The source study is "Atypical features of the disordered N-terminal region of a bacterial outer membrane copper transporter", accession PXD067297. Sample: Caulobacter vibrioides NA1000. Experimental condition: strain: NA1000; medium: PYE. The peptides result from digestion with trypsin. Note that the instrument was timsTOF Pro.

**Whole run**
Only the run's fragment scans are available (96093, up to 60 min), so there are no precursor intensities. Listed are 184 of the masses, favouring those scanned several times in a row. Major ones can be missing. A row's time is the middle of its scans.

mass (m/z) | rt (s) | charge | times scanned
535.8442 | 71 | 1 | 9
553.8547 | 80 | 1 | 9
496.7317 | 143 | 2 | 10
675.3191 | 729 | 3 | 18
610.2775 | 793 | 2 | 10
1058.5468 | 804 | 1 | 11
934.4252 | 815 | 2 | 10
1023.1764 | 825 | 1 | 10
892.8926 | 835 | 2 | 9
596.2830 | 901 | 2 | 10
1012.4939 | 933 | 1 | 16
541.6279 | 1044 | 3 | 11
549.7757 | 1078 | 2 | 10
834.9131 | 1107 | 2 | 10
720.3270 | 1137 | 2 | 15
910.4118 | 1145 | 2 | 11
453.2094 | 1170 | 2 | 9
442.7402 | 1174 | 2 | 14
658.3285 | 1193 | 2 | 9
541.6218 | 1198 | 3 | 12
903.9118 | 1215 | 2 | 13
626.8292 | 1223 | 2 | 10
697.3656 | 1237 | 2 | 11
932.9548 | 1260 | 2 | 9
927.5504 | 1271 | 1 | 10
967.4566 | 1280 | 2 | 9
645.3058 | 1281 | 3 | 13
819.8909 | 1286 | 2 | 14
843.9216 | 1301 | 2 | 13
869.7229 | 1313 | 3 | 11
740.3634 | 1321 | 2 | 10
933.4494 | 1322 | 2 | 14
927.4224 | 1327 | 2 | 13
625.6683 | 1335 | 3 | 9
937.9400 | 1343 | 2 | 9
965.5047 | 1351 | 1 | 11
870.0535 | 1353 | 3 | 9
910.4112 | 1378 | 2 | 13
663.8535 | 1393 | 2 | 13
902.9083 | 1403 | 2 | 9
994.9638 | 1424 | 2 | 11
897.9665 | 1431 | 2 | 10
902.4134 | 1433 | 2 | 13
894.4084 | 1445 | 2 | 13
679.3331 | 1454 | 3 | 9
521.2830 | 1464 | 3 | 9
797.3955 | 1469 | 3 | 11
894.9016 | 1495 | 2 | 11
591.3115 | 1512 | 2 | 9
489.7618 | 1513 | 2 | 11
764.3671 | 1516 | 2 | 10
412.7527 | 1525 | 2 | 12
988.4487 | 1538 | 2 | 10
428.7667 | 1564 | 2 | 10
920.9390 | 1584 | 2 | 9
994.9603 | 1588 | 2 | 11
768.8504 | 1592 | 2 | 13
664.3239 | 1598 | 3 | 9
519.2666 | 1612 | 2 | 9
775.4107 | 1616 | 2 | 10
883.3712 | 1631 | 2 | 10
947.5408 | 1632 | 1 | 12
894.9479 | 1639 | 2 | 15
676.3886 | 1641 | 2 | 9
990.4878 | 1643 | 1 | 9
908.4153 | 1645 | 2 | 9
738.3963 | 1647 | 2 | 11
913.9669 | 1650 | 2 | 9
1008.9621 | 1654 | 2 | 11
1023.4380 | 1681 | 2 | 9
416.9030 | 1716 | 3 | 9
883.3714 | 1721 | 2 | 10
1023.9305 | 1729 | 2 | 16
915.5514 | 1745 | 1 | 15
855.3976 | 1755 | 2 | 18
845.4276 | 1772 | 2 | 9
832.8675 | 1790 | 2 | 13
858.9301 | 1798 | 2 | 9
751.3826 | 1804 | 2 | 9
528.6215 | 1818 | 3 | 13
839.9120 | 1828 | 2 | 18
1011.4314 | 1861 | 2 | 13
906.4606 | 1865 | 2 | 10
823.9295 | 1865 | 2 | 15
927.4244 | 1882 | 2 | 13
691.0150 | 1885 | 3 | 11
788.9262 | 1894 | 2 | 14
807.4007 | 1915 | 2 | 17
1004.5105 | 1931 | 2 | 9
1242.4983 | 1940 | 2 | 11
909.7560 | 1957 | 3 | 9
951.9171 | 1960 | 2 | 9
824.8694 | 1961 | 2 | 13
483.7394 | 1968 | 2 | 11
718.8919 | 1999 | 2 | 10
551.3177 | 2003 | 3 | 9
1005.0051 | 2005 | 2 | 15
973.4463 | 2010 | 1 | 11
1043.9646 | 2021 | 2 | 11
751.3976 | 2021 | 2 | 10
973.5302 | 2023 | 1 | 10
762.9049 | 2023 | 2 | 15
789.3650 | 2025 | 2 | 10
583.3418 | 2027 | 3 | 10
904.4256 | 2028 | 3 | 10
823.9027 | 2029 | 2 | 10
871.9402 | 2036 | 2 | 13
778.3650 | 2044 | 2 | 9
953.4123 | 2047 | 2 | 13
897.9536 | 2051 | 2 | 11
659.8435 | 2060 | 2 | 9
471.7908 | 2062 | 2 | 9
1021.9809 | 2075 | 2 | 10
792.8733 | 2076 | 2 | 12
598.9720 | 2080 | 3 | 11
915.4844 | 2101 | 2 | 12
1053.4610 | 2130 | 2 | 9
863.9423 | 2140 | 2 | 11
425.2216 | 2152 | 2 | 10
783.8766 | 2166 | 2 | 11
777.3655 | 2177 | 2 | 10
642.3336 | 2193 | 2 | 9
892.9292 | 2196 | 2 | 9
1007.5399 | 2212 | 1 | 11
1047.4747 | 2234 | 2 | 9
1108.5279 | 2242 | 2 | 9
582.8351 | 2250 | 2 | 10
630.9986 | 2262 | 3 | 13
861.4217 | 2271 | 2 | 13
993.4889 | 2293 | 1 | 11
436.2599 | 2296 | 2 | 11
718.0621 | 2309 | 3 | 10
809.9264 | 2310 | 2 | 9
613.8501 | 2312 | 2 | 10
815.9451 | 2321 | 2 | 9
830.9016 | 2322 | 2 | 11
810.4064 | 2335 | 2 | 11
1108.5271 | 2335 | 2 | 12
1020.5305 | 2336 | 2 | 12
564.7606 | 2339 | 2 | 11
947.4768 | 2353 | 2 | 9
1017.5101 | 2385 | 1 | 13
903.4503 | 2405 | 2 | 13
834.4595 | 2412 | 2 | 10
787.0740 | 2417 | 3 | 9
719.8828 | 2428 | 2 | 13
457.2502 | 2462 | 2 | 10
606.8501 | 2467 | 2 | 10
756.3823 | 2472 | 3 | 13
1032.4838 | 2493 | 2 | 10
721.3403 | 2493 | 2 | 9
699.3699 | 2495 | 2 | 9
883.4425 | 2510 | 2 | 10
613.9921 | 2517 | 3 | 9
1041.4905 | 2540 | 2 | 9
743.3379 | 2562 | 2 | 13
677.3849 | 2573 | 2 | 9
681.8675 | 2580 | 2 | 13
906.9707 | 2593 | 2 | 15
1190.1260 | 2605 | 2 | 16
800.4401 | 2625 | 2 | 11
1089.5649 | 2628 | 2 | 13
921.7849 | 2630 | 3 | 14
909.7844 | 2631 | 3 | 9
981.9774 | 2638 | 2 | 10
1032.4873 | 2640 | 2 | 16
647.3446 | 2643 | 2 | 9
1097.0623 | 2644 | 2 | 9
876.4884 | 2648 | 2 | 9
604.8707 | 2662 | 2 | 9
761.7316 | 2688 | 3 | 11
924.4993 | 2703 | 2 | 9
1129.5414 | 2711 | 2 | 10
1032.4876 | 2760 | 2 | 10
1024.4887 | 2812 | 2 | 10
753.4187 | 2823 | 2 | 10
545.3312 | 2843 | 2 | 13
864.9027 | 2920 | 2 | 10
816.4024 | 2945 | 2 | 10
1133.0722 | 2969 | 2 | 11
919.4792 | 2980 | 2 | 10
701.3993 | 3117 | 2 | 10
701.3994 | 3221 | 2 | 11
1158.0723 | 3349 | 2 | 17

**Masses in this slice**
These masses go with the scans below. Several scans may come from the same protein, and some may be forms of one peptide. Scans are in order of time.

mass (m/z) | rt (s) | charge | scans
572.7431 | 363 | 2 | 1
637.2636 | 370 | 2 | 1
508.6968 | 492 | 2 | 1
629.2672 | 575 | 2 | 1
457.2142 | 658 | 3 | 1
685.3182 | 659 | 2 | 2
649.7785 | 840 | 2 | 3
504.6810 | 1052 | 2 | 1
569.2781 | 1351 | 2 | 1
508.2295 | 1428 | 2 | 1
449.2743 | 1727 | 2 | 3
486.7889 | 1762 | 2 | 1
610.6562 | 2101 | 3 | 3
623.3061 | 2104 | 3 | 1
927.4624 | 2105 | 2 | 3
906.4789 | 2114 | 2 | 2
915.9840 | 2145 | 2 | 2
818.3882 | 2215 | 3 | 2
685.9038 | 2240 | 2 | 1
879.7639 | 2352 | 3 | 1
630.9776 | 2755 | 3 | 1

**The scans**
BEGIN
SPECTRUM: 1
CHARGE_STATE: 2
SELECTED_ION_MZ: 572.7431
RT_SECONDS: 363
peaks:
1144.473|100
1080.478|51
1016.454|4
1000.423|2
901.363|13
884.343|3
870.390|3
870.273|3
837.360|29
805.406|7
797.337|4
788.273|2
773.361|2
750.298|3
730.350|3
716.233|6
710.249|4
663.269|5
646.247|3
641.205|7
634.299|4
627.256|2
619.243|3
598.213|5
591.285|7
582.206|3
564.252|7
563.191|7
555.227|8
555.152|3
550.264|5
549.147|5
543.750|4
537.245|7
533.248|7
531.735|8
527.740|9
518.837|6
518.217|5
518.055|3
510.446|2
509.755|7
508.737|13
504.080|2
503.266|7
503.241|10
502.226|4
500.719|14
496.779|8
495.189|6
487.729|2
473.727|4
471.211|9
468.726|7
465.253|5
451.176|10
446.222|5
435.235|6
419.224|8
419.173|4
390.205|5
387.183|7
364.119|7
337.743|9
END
Best hit: SGVGM[Oxidation]M[Oxidation]DC[Carbamidomethyl]KK (90%)
Fragment matches: y3 435.24, y7++ 451.18, y8++ 500.72, y4-NH3 533.25, y4 550.26, b7-CH4SO 646.25, b7 710.25, y7-CH4SO 837.36, b8 870.27, y7-NH3 884.34, y7 901.36, y8 1000.42, precursor 1144.47

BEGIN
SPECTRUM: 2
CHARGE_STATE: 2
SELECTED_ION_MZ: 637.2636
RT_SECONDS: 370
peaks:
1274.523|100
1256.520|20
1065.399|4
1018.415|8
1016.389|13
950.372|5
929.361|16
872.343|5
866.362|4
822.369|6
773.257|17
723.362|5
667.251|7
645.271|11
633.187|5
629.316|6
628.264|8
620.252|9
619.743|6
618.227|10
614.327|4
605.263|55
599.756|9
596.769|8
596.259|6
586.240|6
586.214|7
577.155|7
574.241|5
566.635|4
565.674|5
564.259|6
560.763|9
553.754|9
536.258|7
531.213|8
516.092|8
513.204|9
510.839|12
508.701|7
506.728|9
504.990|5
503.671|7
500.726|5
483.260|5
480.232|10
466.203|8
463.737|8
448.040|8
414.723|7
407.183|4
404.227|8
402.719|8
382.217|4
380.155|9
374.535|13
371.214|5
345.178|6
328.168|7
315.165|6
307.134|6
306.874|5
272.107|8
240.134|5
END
Best hit: EKSGVGM[Oxidation]M[Oxidation]DC[Carbamidomethyl]K (90%)
Fragment matches: b2-H2O 240.13, b3 345.18, b5-H2O 483.26, y9++ 508.70, precursor-H2O++ 628.26, y6 773.26, y7 872.34, y8 929.36, b9-NH3 950.37, y9 1016.39

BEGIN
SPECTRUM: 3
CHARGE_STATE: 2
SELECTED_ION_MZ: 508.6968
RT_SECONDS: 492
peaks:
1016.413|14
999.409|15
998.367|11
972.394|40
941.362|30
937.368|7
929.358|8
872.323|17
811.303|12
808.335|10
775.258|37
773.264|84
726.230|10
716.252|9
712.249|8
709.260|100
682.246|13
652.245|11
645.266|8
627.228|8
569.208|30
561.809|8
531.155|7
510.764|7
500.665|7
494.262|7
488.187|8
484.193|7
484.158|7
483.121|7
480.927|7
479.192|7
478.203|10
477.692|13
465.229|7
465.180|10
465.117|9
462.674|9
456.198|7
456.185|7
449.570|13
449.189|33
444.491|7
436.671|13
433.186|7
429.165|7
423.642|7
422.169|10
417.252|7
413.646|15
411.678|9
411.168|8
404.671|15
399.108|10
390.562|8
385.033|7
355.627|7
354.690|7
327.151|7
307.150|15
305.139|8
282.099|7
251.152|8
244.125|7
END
Compared with scan 1, this peptide measures about 128.09 Da lighter. Shifted by that mass, divided by the ion's charge: that scan's y4 to 422.17 (y3 here), y7 to 773.26 (y6 here), y8 to 872.32 (y7 here), y8++ to 436.67 (y7++ here).
Best hit: SGVGM[Oxidation]M[Oxidation]DC[Carbamidomethyl]K (99%)
Fragment matches: b3 244.13, y7-CH4SO++ 404.67, y3 422.17, y7++ 436.67, y8++ 465.18, y4 569.21, y5-CH4SO 652.25, y6-CH4SO 709.26, y5 716.25, y6 773.26, y7-CH4SO 808.34, y7 872.32, y8 929.36

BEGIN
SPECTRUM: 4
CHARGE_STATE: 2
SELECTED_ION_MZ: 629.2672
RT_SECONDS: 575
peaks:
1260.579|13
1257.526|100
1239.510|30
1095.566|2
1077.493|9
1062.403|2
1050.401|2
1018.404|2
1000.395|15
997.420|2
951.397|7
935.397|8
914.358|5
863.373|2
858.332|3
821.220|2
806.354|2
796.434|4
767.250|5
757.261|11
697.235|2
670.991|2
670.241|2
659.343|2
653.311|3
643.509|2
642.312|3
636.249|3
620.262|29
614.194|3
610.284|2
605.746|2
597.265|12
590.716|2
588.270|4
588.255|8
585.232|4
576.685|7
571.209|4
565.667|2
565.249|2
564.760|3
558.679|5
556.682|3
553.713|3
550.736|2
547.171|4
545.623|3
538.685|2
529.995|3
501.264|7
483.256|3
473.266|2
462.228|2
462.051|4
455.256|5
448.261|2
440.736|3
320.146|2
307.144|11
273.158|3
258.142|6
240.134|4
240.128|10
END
Best hit: EKSGVGMM[Oxidation]DC[Carbamidomethyl]K (50%); EKSGVGM[Oxidation]MDC[Carbamidomethyl]K (40%)
Fragment matches, taking the likeliest candidate: b2-H2O 240.13, b2 258.14, y2 307.14, b5-H2O 483.26, b5 501.26, precursor-CH4SO++ 597.27, precursor-H2O++ 620.26, y5-CH4SO 636.25, y6 757.26, b9 951.40, y9 1000.40, precursor 1257.53

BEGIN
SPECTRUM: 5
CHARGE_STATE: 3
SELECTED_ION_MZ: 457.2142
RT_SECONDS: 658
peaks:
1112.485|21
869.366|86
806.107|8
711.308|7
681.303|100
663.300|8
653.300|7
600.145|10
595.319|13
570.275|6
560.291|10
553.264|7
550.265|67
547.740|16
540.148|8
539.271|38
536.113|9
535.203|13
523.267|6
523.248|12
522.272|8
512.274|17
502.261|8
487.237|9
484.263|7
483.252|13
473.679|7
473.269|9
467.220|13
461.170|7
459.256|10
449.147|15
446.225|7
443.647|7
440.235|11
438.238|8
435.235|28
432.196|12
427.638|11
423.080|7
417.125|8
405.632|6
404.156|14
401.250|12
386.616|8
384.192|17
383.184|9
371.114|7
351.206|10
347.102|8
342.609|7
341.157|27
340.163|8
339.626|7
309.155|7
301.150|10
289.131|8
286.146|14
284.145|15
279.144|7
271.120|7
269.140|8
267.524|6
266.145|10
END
Best hit: EKSGVGMMDC[Carbamidomethyl]KK (90%)
Fragment matches: internal-C[Carbamidomethyl]K 289.13, internal-SGVG 301.15, y5++ 341.16, internal-DC[Carbamidomethyl]K 404.16, y3 435.24, b5-H2O 483.25, internal-MDC[Carbamidomethyl]K 535.20, y10-H2O++ 547.74, y4 550.27, y5-H2O 663.30, y5 681.30, y7 869.37, y10 1112.49

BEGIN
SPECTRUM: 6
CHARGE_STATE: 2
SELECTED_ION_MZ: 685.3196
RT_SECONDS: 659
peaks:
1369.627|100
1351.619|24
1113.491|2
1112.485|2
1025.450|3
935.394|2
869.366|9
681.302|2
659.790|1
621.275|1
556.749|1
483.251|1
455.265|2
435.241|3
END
The same neutral mass as scan 5, at another charge and at about the same time. Recurring here: scan 5's y3, y5, y7 and y10.
Best hit: EKSGVGMMDC[Carbamidomethyl]KK (90%)
Fragment matches: y3 435.24, b5-H2O 483.25, y10++ 556.75, y5 681.30, y7 869.37, b9 935.39, y9 1025.45, y10 1112.49, y10 iso1 1113.49, precursor 1369.63

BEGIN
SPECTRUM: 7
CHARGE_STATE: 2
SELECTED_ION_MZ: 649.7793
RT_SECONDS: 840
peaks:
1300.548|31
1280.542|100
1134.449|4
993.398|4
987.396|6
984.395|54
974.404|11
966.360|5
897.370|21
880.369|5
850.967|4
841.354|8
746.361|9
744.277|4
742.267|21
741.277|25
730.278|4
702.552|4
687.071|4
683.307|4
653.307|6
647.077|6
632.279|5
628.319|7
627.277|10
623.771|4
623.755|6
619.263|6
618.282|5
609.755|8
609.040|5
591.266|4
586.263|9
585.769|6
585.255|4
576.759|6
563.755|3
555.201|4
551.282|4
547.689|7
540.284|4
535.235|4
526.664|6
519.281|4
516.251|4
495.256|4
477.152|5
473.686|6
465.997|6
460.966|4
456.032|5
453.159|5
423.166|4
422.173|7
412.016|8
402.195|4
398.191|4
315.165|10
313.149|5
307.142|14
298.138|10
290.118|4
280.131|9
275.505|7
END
Best hit: EK[Carbamidomethyl]SGVGMMDC[Carbamidomethyl]K (70%)
Fragment matches: y2-NH3 290.12, b2-NH3 298.14, y2 307.14, b2 315.17, b3 402.20, y3 422.17, b5-H2O 540.28, y10++ 585.26, y6 741.28, b7 746.36, y8 897.37, b9-H2O 974.40, y9 984.40, b10-H2O 1134.45

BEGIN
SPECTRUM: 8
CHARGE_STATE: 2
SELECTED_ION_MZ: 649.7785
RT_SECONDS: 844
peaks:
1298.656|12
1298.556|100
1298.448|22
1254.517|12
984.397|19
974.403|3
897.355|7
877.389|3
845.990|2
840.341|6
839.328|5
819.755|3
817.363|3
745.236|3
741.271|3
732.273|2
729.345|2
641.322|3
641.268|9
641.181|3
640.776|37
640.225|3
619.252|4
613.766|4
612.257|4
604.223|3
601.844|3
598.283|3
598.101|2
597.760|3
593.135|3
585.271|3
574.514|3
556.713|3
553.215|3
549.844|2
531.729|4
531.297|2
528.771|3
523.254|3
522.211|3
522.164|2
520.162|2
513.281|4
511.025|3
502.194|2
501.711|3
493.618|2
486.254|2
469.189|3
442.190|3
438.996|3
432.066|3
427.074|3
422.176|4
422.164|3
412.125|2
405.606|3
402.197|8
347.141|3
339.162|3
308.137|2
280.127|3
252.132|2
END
Best hit: EK[Carbamidomethyl]SGVGMMDC[Carbamidomethyl]K (65%); [Carbamidomethyl]-EKSGVGMMDC[Carbamidomethyl]K (10%)
Fragment matches, taking the likeliest candidate: b3 402.20, y3 422.18, b4-NH3 442.19, y4 553.22, y10++ 585.27, b6-NH3 598.28, precursor-H2O++ 640.78, precursor-NH3++ 641.27, y6 741.27, y7 840.34, b8 877.39, y8 897.36, b9-H2O 974.40, y9 984.40, precursor 1298.56

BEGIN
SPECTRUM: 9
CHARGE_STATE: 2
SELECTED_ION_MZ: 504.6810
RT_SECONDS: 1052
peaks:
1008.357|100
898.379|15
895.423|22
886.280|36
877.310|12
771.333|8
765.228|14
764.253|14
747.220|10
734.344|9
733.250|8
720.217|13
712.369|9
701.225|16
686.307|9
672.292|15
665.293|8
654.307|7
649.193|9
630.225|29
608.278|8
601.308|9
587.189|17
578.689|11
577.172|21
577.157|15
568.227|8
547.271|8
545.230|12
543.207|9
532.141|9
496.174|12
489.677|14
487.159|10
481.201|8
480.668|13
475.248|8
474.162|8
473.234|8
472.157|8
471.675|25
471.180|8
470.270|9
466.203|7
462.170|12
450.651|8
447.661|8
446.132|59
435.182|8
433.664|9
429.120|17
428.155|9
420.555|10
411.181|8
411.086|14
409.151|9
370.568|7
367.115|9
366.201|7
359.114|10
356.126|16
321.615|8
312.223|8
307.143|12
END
Best hit: SGVGMMDC[Carbamidomethyl]K with an aluminium ion in place of three protons (+23.958 Da); the site is not settled (90%)
Fragment matches: y2 307.14, y3 446.13, precursor-NH3++ 496.17, b6-H2O 545.23, y4 577.17, y6-H2O 747.22, y6 765.23, precursor 1008.36

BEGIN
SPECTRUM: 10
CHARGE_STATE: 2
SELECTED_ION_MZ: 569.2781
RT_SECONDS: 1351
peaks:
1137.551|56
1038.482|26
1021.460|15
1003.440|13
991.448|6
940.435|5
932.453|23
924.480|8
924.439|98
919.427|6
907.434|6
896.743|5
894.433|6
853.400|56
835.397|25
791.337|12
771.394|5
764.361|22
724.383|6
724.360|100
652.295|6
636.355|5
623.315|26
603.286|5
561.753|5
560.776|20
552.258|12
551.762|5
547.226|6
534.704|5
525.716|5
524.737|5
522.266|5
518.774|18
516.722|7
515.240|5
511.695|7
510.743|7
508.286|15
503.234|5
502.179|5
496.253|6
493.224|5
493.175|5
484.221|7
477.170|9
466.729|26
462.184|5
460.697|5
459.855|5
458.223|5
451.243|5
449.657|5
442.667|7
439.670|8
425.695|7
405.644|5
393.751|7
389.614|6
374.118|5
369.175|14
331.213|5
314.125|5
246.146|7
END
Best hit: VNAETDFVSR (99%)
Fragment matches: y4 508.29, y9-H2O++ 510.74, b5 515.24, y5 623.32, y6 724.36, y7-H2O 835.40, y7 853.40, y8 924.44, y9-NH3 1021.46, y9 1038.48, precursor 1137.55

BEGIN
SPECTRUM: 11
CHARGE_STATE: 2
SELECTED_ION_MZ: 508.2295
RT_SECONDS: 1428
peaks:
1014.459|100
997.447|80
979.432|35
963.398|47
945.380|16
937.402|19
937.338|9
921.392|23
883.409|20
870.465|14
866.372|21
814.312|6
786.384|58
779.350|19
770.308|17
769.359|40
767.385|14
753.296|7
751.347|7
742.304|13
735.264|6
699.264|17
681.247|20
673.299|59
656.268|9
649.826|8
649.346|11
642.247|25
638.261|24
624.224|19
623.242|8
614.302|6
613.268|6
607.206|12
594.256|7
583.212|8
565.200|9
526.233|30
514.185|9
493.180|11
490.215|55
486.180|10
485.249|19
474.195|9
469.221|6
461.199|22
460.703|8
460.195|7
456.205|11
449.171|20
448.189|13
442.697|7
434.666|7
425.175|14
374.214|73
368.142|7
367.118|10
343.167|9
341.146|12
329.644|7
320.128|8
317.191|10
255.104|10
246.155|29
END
Best hit: NDLFQGAAR with an aluminium ion in place of three protons (+23.958 Da); the site is not settled (90%)
Fragment matches: y2 246.16, y3 317.19, b3 367.12, y4 374.21, y8-NH3++ 442.70, y5-NH3 485.25, b4 514.19, b5-H2O 624.22, b5 642.25, y6 649.35, b6-H2O 681.25, b6 699.26, a7 742.30, b7 770.31, y8-H2O 883.41

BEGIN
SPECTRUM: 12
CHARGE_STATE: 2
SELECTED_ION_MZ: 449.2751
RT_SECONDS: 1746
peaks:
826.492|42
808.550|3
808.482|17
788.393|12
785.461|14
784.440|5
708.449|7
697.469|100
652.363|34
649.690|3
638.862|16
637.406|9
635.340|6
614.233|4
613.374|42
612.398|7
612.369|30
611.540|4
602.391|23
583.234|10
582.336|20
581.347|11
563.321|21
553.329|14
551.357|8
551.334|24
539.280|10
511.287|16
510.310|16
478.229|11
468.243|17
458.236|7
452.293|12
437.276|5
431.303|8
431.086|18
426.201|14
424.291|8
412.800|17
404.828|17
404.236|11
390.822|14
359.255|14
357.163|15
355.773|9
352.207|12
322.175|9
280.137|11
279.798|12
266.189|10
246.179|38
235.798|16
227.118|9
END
Best hit: AEIT[Dehydrated]AALVK (45%); AE[Dehydrated]ITAALVK (25%)
Fragment matches, taking the likeliest candidate: y2 246.18, b5 468.24, a6 511.29, b6 539.28, b7 652.36, y7 697.47, y8-H2O 808.48, y8 826.49

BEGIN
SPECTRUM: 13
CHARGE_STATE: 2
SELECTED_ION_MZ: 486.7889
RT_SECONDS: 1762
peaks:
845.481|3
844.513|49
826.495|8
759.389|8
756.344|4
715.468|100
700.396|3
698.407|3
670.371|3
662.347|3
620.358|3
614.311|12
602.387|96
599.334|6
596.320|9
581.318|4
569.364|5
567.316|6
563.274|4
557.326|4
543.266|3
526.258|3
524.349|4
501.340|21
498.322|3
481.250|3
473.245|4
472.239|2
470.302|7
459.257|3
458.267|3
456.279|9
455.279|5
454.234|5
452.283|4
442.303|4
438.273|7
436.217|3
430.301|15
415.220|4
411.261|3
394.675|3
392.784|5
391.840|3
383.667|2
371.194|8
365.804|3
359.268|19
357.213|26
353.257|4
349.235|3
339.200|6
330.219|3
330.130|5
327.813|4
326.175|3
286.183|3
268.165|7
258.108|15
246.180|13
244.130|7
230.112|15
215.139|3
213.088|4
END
Best hit: [Carbamidomethyl]-AEITAALVK (85%)
Fragment matches: internal-IT 215.14, a2 230.11, internal-TAA 244.13, y2 246.18, b2 258.11, y7-H2O++ 349.24, internal-ITAA 357.21, y3 359.27, b3 371.19, internal-EITA 415.22, y4 430.30, b4-H2O 454.23, b4 472.24, y5 501.34, y6 602.39, b6 614.31, y7 715.47, y8-H2O 826.50, y8 844.51

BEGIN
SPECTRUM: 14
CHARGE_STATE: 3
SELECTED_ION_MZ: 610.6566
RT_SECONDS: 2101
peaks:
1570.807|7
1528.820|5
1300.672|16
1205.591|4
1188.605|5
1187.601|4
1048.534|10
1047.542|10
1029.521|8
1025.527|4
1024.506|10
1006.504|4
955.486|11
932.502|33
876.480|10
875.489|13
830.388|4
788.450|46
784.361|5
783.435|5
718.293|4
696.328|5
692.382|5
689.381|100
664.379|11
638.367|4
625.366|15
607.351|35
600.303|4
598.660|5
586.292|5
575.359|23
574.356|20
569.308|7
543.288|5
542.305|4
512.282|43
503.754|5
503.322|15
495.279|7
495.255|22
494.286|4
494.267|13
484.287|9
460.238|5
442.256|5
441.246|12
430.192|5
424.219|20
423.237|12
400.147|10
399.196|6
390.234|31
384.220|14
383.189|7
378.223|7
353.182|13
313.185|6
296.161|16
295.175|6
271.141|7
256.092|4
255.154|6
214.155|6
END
Best hit: QIAGAALGTDGSVDAITAAK (99%)
Fragment matches: a2 214.16, internal-AGAA 271.14, b3-H2O 295.18, b3-NH3 296.16, b3 313.19, b4-NH3 353.18, y4 390.23, b5-H2O 423.24, b5-NH3 424.22, b5 441.25, a6 484.29, b6-H2O 494.27, b6-NH3 495.26, y5 503.32, b6 512.28, y6 574.36, b7-H2O 607.35, b7 625.37, b8-H2O 664.38, y7 689.38, b9 783.44, y8 788.45, y9 875.49, y10 932.50, b11 955.49, b12-H2O 1024.51, y11-H2O 1029.52, y11 1047.54, y13-H2O 1187.60, y13-H2O iso1 1188.61, y13 1205.59, y14-H2O 1300.67, y18-H2O 1570.81

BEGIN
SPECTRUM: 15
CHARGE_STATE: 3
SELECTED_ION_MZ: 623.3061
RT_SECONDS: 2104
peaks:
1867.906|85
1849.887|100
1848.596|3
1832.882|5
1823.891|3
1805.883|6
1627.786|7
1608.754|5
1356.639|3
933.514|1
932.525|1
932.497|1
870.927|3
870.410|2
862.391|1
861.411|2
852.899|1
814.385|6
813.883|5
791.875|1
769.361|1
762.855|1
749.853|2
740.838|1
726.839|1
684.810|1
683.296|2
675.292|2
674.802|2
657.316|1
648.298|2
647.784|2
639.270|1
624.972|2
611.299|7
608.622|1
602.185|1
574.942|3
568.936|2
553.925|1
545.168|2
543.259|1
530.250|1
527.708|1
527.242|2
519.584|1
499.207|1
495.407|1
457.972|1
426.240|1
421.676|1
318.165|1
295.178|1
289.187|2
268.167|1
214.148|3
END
Best hit: QIAGAALGTDGSVDAITAAK and a calcium ion in place of two protons (+37.947 Da), position not fixed by the fragments (40%)
Fragment matches: y3 289.19, b3-H2O 295.18, y16-H2O++ 740.84, y16++ 749.85, y17-H2O++ 769.36, y18++ 813.88, y18++ iso1 814.39, y19-H2O++ 861.41, y10 932.50, y14 1356.64, y18-H2O 1608.75, precursor 1867.91

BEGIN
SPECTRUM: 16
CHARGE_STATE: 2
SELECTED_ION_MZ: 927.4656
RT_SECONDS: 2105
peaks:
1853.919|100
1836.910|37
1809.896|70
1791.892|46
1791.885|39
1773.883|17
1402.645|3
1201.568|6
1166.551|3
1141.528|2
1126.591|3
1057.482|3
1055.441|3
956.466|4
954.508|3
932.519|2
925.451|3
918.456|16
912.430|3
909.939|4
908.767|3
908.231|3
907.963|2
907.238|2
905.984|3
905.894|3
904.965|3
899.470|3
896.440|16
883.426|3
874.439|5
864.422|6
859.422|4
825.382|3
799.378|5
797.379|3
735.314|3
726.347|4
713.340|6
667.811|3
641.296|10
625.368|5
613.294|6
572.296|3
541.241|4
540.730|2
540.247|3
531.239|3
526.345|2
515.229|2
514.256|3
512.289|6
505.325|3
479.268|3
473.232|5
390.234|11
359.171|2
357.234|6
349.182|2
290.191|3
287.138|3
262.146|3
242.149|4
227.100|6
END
Best hit: unassigned

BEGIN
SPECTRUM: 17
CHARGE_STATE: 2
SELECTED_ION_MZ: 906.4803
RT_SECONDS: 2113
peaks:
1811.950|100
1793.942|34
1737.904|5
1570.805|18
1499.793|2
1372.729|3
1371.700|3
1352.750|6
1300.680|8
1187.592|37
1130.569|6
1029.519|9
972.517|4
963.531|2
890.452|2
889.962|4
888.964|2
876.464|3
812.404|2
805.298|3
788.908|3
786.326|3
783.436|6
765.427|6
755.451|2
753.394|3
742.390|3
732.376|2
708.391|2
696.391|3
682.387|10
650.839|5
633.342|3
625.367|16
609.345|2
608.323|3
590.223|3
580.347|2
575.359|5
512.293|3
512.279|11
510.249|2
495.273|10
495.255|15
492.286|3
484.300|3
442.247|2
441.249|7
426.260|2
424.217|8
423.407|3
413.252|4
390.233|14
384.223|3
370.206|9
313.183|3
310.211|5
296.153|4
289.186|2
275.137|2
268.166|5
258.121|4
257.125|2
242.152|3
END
Best hit: QIAGAALGTDGS[Dehydrated]VDAITAAK (30%); QIAGAALGTDGSVD[Dehydrated]AITAAK (30%); QIAGAALGTD[Dehydrated]GSVDAITAAK (30%)
Fragment matches, taking the likeliest candidate: b2 242.15, y3 289.19, b3 313.18, b4 370.21, y4 390.23, a5 413.25, b5-NH3 424.22, b5 441.25, b6-NH3 495.26, b6 512.28, b7 625.37, y14++ 650.84, b8 682.39, b9-H2O 765.43, b9 783.44, y11 1029.52, y12 1130.57, y13 1187.59, y14 1300.68, y15 1371.70, y17 1499.79, y18 1570.81, precursor 1811.95

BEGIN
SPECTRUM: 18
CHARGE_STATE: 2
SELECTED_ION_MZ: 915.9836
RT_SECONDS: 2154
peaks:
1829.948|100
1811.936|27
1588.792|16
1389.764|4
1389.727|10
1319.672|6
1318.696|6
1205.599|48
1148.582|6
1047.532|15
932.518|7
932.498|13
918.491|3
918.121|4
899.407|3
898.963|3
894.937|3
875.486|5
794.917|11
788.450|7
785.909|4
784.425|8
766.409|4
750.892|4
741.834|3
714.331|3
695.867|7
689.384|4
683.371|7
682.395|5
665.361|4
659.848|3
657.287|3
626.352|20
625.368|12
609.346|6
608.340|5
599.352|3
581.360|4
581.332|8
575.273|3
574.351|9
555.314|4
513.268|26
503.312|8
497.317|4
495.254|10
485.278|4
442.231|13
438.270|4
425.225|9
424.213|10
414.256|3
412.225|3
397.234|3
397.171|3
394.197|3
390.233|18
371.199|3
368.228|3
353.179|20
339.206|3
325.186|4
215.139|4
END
Relative to scan 14, this peptide measures about 1.00 Da heavier. Shared peaks include that scan's y5, y6, y7, y8, y9, y10, y11 and y13. Moved by the same mass: scan 14's b9 to 784.43.
Best hit: Q[Deamidated]IAGAALGTDGSVDAITAAK (90%)
Fragment matches: a2 215.14, b4-H2O 353.18, b4 371.20, y4 390.23, b5-H2O 424.21, b5 442.23, b6-H2O 495.25, y5 503.31, b6 513.27, y6 574.35, b7-H2O 608.34, b7 626.35, y14++ 659.85, b8-H2O 665.36, b8 683.37, y7 689.38, y17-NH3++ 750.89, b9-H2O 766.41, b9 784.43, y18-H2O++ 785.91, y8 788.45, y18++ 794.92, y9 875.49, y10 932.50, y11 1047.53, y12 1148.58, y13 1205.60, y14 1318.70, y15 1389.73, y18 1588.79

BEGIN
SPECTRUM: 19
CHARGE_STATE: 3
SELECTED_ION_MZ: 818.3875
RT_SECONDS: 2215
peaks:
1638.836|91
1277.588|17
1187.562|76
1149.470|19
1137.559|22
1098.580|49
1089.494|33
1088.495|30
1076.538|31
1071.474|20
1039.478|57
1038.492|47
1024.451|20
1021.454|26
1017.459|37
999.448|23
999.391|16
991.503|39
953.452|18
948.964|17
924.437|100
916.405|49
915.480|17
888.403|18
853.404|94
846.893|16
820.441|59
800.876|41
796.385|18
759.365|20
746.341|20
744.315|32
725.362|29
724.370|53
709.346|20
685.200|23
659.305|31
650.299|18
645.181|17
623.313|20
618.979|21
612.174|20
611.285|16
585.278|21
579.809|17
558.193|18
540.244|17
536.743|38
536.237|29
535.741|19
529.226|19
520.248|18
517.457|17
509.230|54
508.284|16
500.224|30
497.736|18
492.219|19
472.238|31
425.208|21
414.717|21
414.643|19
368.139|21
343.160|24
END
Compared with scan 10, the neutral mass is about 1315.60 Da heavier. Recurring here: that scan's y4, y5, y6, y7, y8 and y9.
Best hit: TAEQGAGETATAVEVNAETDFVSR (99%)
Fragment matches: internal-EVN 343.16, y4 508.28, b6-H2O 540.24, y5 623.31, y6 724.37, b8 744.32, y15-NH3++ 796.39, y16-NH3++ 846.89, y7 853.40, b10 916.41, y8 924.44, b11-H2O 999.45, b11 1017.46, y9-NH3 1021.45, y9 1038.49, b12-NH3 1071.47, y21++ 1076.54, b12 1088.50, b12 iso1 1089.49, y10 1137.56, b13 1187.56

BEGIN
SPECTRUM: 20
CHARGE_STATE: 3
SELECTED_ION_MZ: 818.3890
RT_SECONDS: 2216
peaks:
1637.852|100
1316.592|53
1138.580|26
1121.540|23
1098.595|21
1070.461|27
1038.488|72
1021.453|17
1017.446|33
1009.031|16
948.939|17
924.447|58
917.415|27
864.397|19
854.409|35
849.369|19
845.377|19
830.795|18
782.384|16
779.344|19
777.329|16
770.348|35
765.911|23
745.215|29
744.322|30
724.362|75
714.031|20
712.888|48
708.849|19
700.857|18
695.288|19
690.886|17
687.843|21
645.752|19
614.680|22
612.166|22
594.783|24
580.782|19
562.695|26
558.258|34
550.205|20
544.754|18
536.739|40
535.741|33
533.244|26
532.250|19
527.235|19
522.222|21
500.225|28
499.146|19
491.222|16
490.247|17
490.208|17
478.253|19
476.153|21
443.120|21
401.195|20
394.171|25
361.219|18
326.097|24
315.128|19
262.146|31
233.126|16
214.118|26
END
Same precursor as scan 19 and at about the same time. Shared peaks include scan 19's b8, b11, y6, y8 and y9.
Best hit: TAEQGAGETATAVEVNAETDFVSR (90%)
Fragment matches: y2 262.15, internal-EQG 315.13, y3 361.22, b6 558.26, y6 724.36, b8 744.32, b9 845.38, y8 924.45, b11 1017.45, y9-NH3 1021.45, y9 1038.49, b12-H2O 1070.46, b14 1316.59

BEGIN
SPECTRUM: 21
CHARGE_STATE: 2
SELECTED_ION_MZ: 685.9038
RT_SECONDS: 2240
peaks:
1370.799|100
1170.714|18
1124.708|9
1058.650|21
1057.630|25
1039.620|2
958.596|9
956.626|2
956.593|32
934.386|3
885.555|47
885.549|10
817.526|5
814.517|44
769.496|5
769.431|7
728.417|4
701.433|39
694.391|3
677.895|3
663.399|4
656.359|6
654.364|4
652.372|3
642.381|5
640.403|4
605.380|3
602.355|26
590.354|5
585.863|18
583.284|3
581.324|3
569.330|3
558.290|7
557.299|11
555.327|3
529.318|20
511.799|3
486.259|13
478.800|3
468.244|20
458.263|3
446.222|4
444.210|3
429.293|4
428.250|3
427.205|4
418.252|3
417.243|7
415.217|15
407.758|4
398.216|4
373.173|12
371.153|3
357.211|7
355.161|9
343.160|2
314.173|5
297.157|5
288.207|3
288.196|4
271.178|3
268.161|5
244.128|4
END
Best hit: AEITAALVK[Carbamidomethyl]ELR (90%)
Fragment matches: internal-TAA 244.13, y2-NH3 271.18, y2 288.21, b3 314.17, internal-ITAA 357.21, y6++ 407.76, b4 415.22, y3 417.24, internal-K[Carbamidomethyl]EL 428.25, a5 458.26, b5-H2O 468.24, y8++ 478.80, b5 486.26, y9++ 529.32, b6 557.30, y10++ 585.86, y4 602.36, b7-H2O 652.37, y5 701.43, b8 769.43, y6 814.52, y7 885.55, y8 956.59, y9-H2O 1039.62, y9 1057.63, y10 1170.71, precursor 1370.80

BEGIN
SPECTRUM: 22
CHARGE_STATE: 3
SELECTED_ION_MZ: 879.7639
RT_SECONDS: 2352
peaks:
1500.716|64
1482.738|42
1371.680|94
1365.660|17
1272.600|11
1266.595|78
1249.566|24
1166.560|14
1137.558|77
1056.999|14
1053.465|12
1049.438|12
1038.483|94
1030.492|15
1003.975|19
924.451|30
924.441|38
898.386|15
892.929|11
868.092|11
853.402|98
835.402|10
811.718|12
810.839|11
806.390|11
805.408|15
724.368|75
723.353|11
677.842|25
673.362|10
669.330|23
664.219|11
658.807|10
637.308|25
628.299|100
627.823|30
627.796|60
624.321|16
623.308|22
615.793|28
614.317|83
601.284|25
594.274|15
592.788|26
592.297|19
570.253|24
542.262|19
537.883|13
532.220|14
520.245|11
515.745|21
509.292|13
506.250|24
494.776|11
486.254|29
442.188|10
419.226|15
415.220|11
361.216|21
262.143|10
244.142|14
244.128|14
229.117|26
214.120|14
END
Relative to scan 20, the neutral mass is about 184.12 Da heavier. Shared peaks include that scan's y3, y6, y8 and y9. Moved by the same mass: scan 20's b14 to 1500.72 (b16 here).
Best hit: IATAEQGAGETATAVEVNAETDFVSR (90%)
Fragment matches: internal-VN 214.12, internal-VE 229.12, internal-ATA 244.13, y2-H2O 244.14, y3 361.22, b5 486.25, b6 614.32, y5 623.31, y6 724.37, y7-H2O 835.40, y7 853.40, y8 924.44, y20-NH3++ 1003.98, y9 1038.48, y10 1137.56, y11-NH3 1249.57, y11 1266.60, b14 1272.60, y12 1365.66, b15 1371.68, b16 1500.72

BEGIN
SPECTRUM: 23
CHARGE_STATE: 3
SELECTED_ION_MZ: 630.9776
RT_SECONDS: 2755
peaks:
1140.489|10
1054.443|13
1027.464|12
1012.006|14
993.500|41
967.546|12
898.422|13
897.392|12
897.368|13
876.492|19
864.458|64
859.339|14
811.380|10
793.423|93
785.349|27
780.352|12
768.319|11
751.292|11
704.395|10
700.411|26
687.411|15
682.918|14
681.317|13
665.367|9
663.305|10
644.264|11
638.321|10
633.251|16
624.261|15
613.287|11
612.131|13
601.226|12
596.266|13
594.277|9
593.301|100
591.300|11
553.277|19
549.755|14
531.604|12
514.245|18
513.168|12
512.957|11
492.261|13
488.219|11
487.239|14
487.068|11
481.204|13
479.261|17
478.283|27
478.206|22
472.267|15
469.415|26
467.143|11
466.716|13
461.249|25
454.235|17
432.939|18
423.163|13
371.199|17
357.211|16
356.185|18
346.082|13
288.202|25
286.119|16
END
Best hit: ALAENNGDIEASIDW[Trp->Kynurenin]LR (90%)
Fragment matches: y2 288.20, y3-NH3 461.25, y3 478.28, y4 593.30, b6-NH3 596.27, b6 613.29, b8-NH3 768.32, b8 785.35, y6 793.42, y7 864.46, b9 898.42, y8 993.50, b10 1027.46

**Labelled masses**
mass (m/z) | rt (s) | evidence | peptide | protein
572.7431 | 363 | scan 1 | SGVGM[Oxidation]M[Oxidation]DC[Carbamidomethyl]KK | tsf
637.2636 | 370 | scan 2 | EKSGVGM[Oxidation]M[Oxidation]DC[Carbamidomethyl]K | tsf
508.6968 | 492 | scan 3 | SGVGM[Oxidation]M[Oxidation]DC[Carbamidomethyl]K | tsf
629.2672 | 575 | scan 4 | EKSGVGMM[Oxidation]DC[Carbamidomethyl]K (site uncertain) | tsf
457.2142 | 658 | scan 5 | EKSGVGMMDC[Carbamidomethyl]KK | tsf
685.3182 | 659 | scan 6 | EKSGVGMMDC[Carbamidomethyl]KK | tsf
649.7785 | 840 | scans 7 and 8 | EK[Carbamidomethyl]SGVGMMDC[Carbamidomethyl]K (uncertain) | tsf, if the peptide is right
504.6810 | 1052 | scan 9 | SGVGMMDC[Carbamidomethyl]K + an aluminium ion in place of three protons (+23.958 Da) (site open) | tsf
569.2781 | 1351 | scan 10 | VNAETDFVSR | tsf
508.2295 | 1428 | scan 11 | NDLFQGAAR plus an aluminium ion in place of three protons (+23.958 Da), site not determined | tsf
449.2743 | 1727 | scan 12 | AEIT[Dehydrated]AALVK (only a guess) | tsf, if the peptide is right
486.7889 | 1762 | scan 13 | [Carbamidomethyl]-AEITAALVK | tsf
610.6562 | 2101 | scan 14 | QIAGAALGTDGSVDAITAAK | tsf
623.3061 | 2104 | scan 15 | QIAGAALGTDGSVDAITAAK, carrying a calcium ion in place of two protons (+37.947 Da) at an undetermined site (only a guess) | tsf, if the peptide is right
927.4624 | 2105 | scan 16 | not assigned | -
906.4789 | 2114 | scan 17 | QIAGAALGTDGS[Dehydrated]VDAITAAK (site uncertain) | tsf
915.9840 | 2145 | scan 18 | Q[Deamidated]IAGAALGTDGSVDAITAAK | tsf
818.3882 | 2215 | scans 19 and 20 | TAEQGAGETATAVEVNAETDFVSR | tsf
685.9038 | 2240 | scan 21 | AEITAALVK[Carbamidomethyl]ELR | tsf
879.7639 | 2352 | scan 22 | IATAEQGAGETATAVEVNAETDFVSR | tsf
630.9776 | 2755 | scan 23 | ALAENNGDIEASIDW[Trp->Kynurenin]LR | tsf

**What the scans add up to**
- Scans 1, 2, 3, 4, 5, 6, 9, 10, 11, 13, 14, 17, 18, 19, 20, 21, 22 and 23: 12 peptides of Elongation factor Ts (tsf, B8GWS2). These scans cover residues 2-42 and 64-118 of its 312 residues. Scans 7, 8, 12 and 15 may belong here too.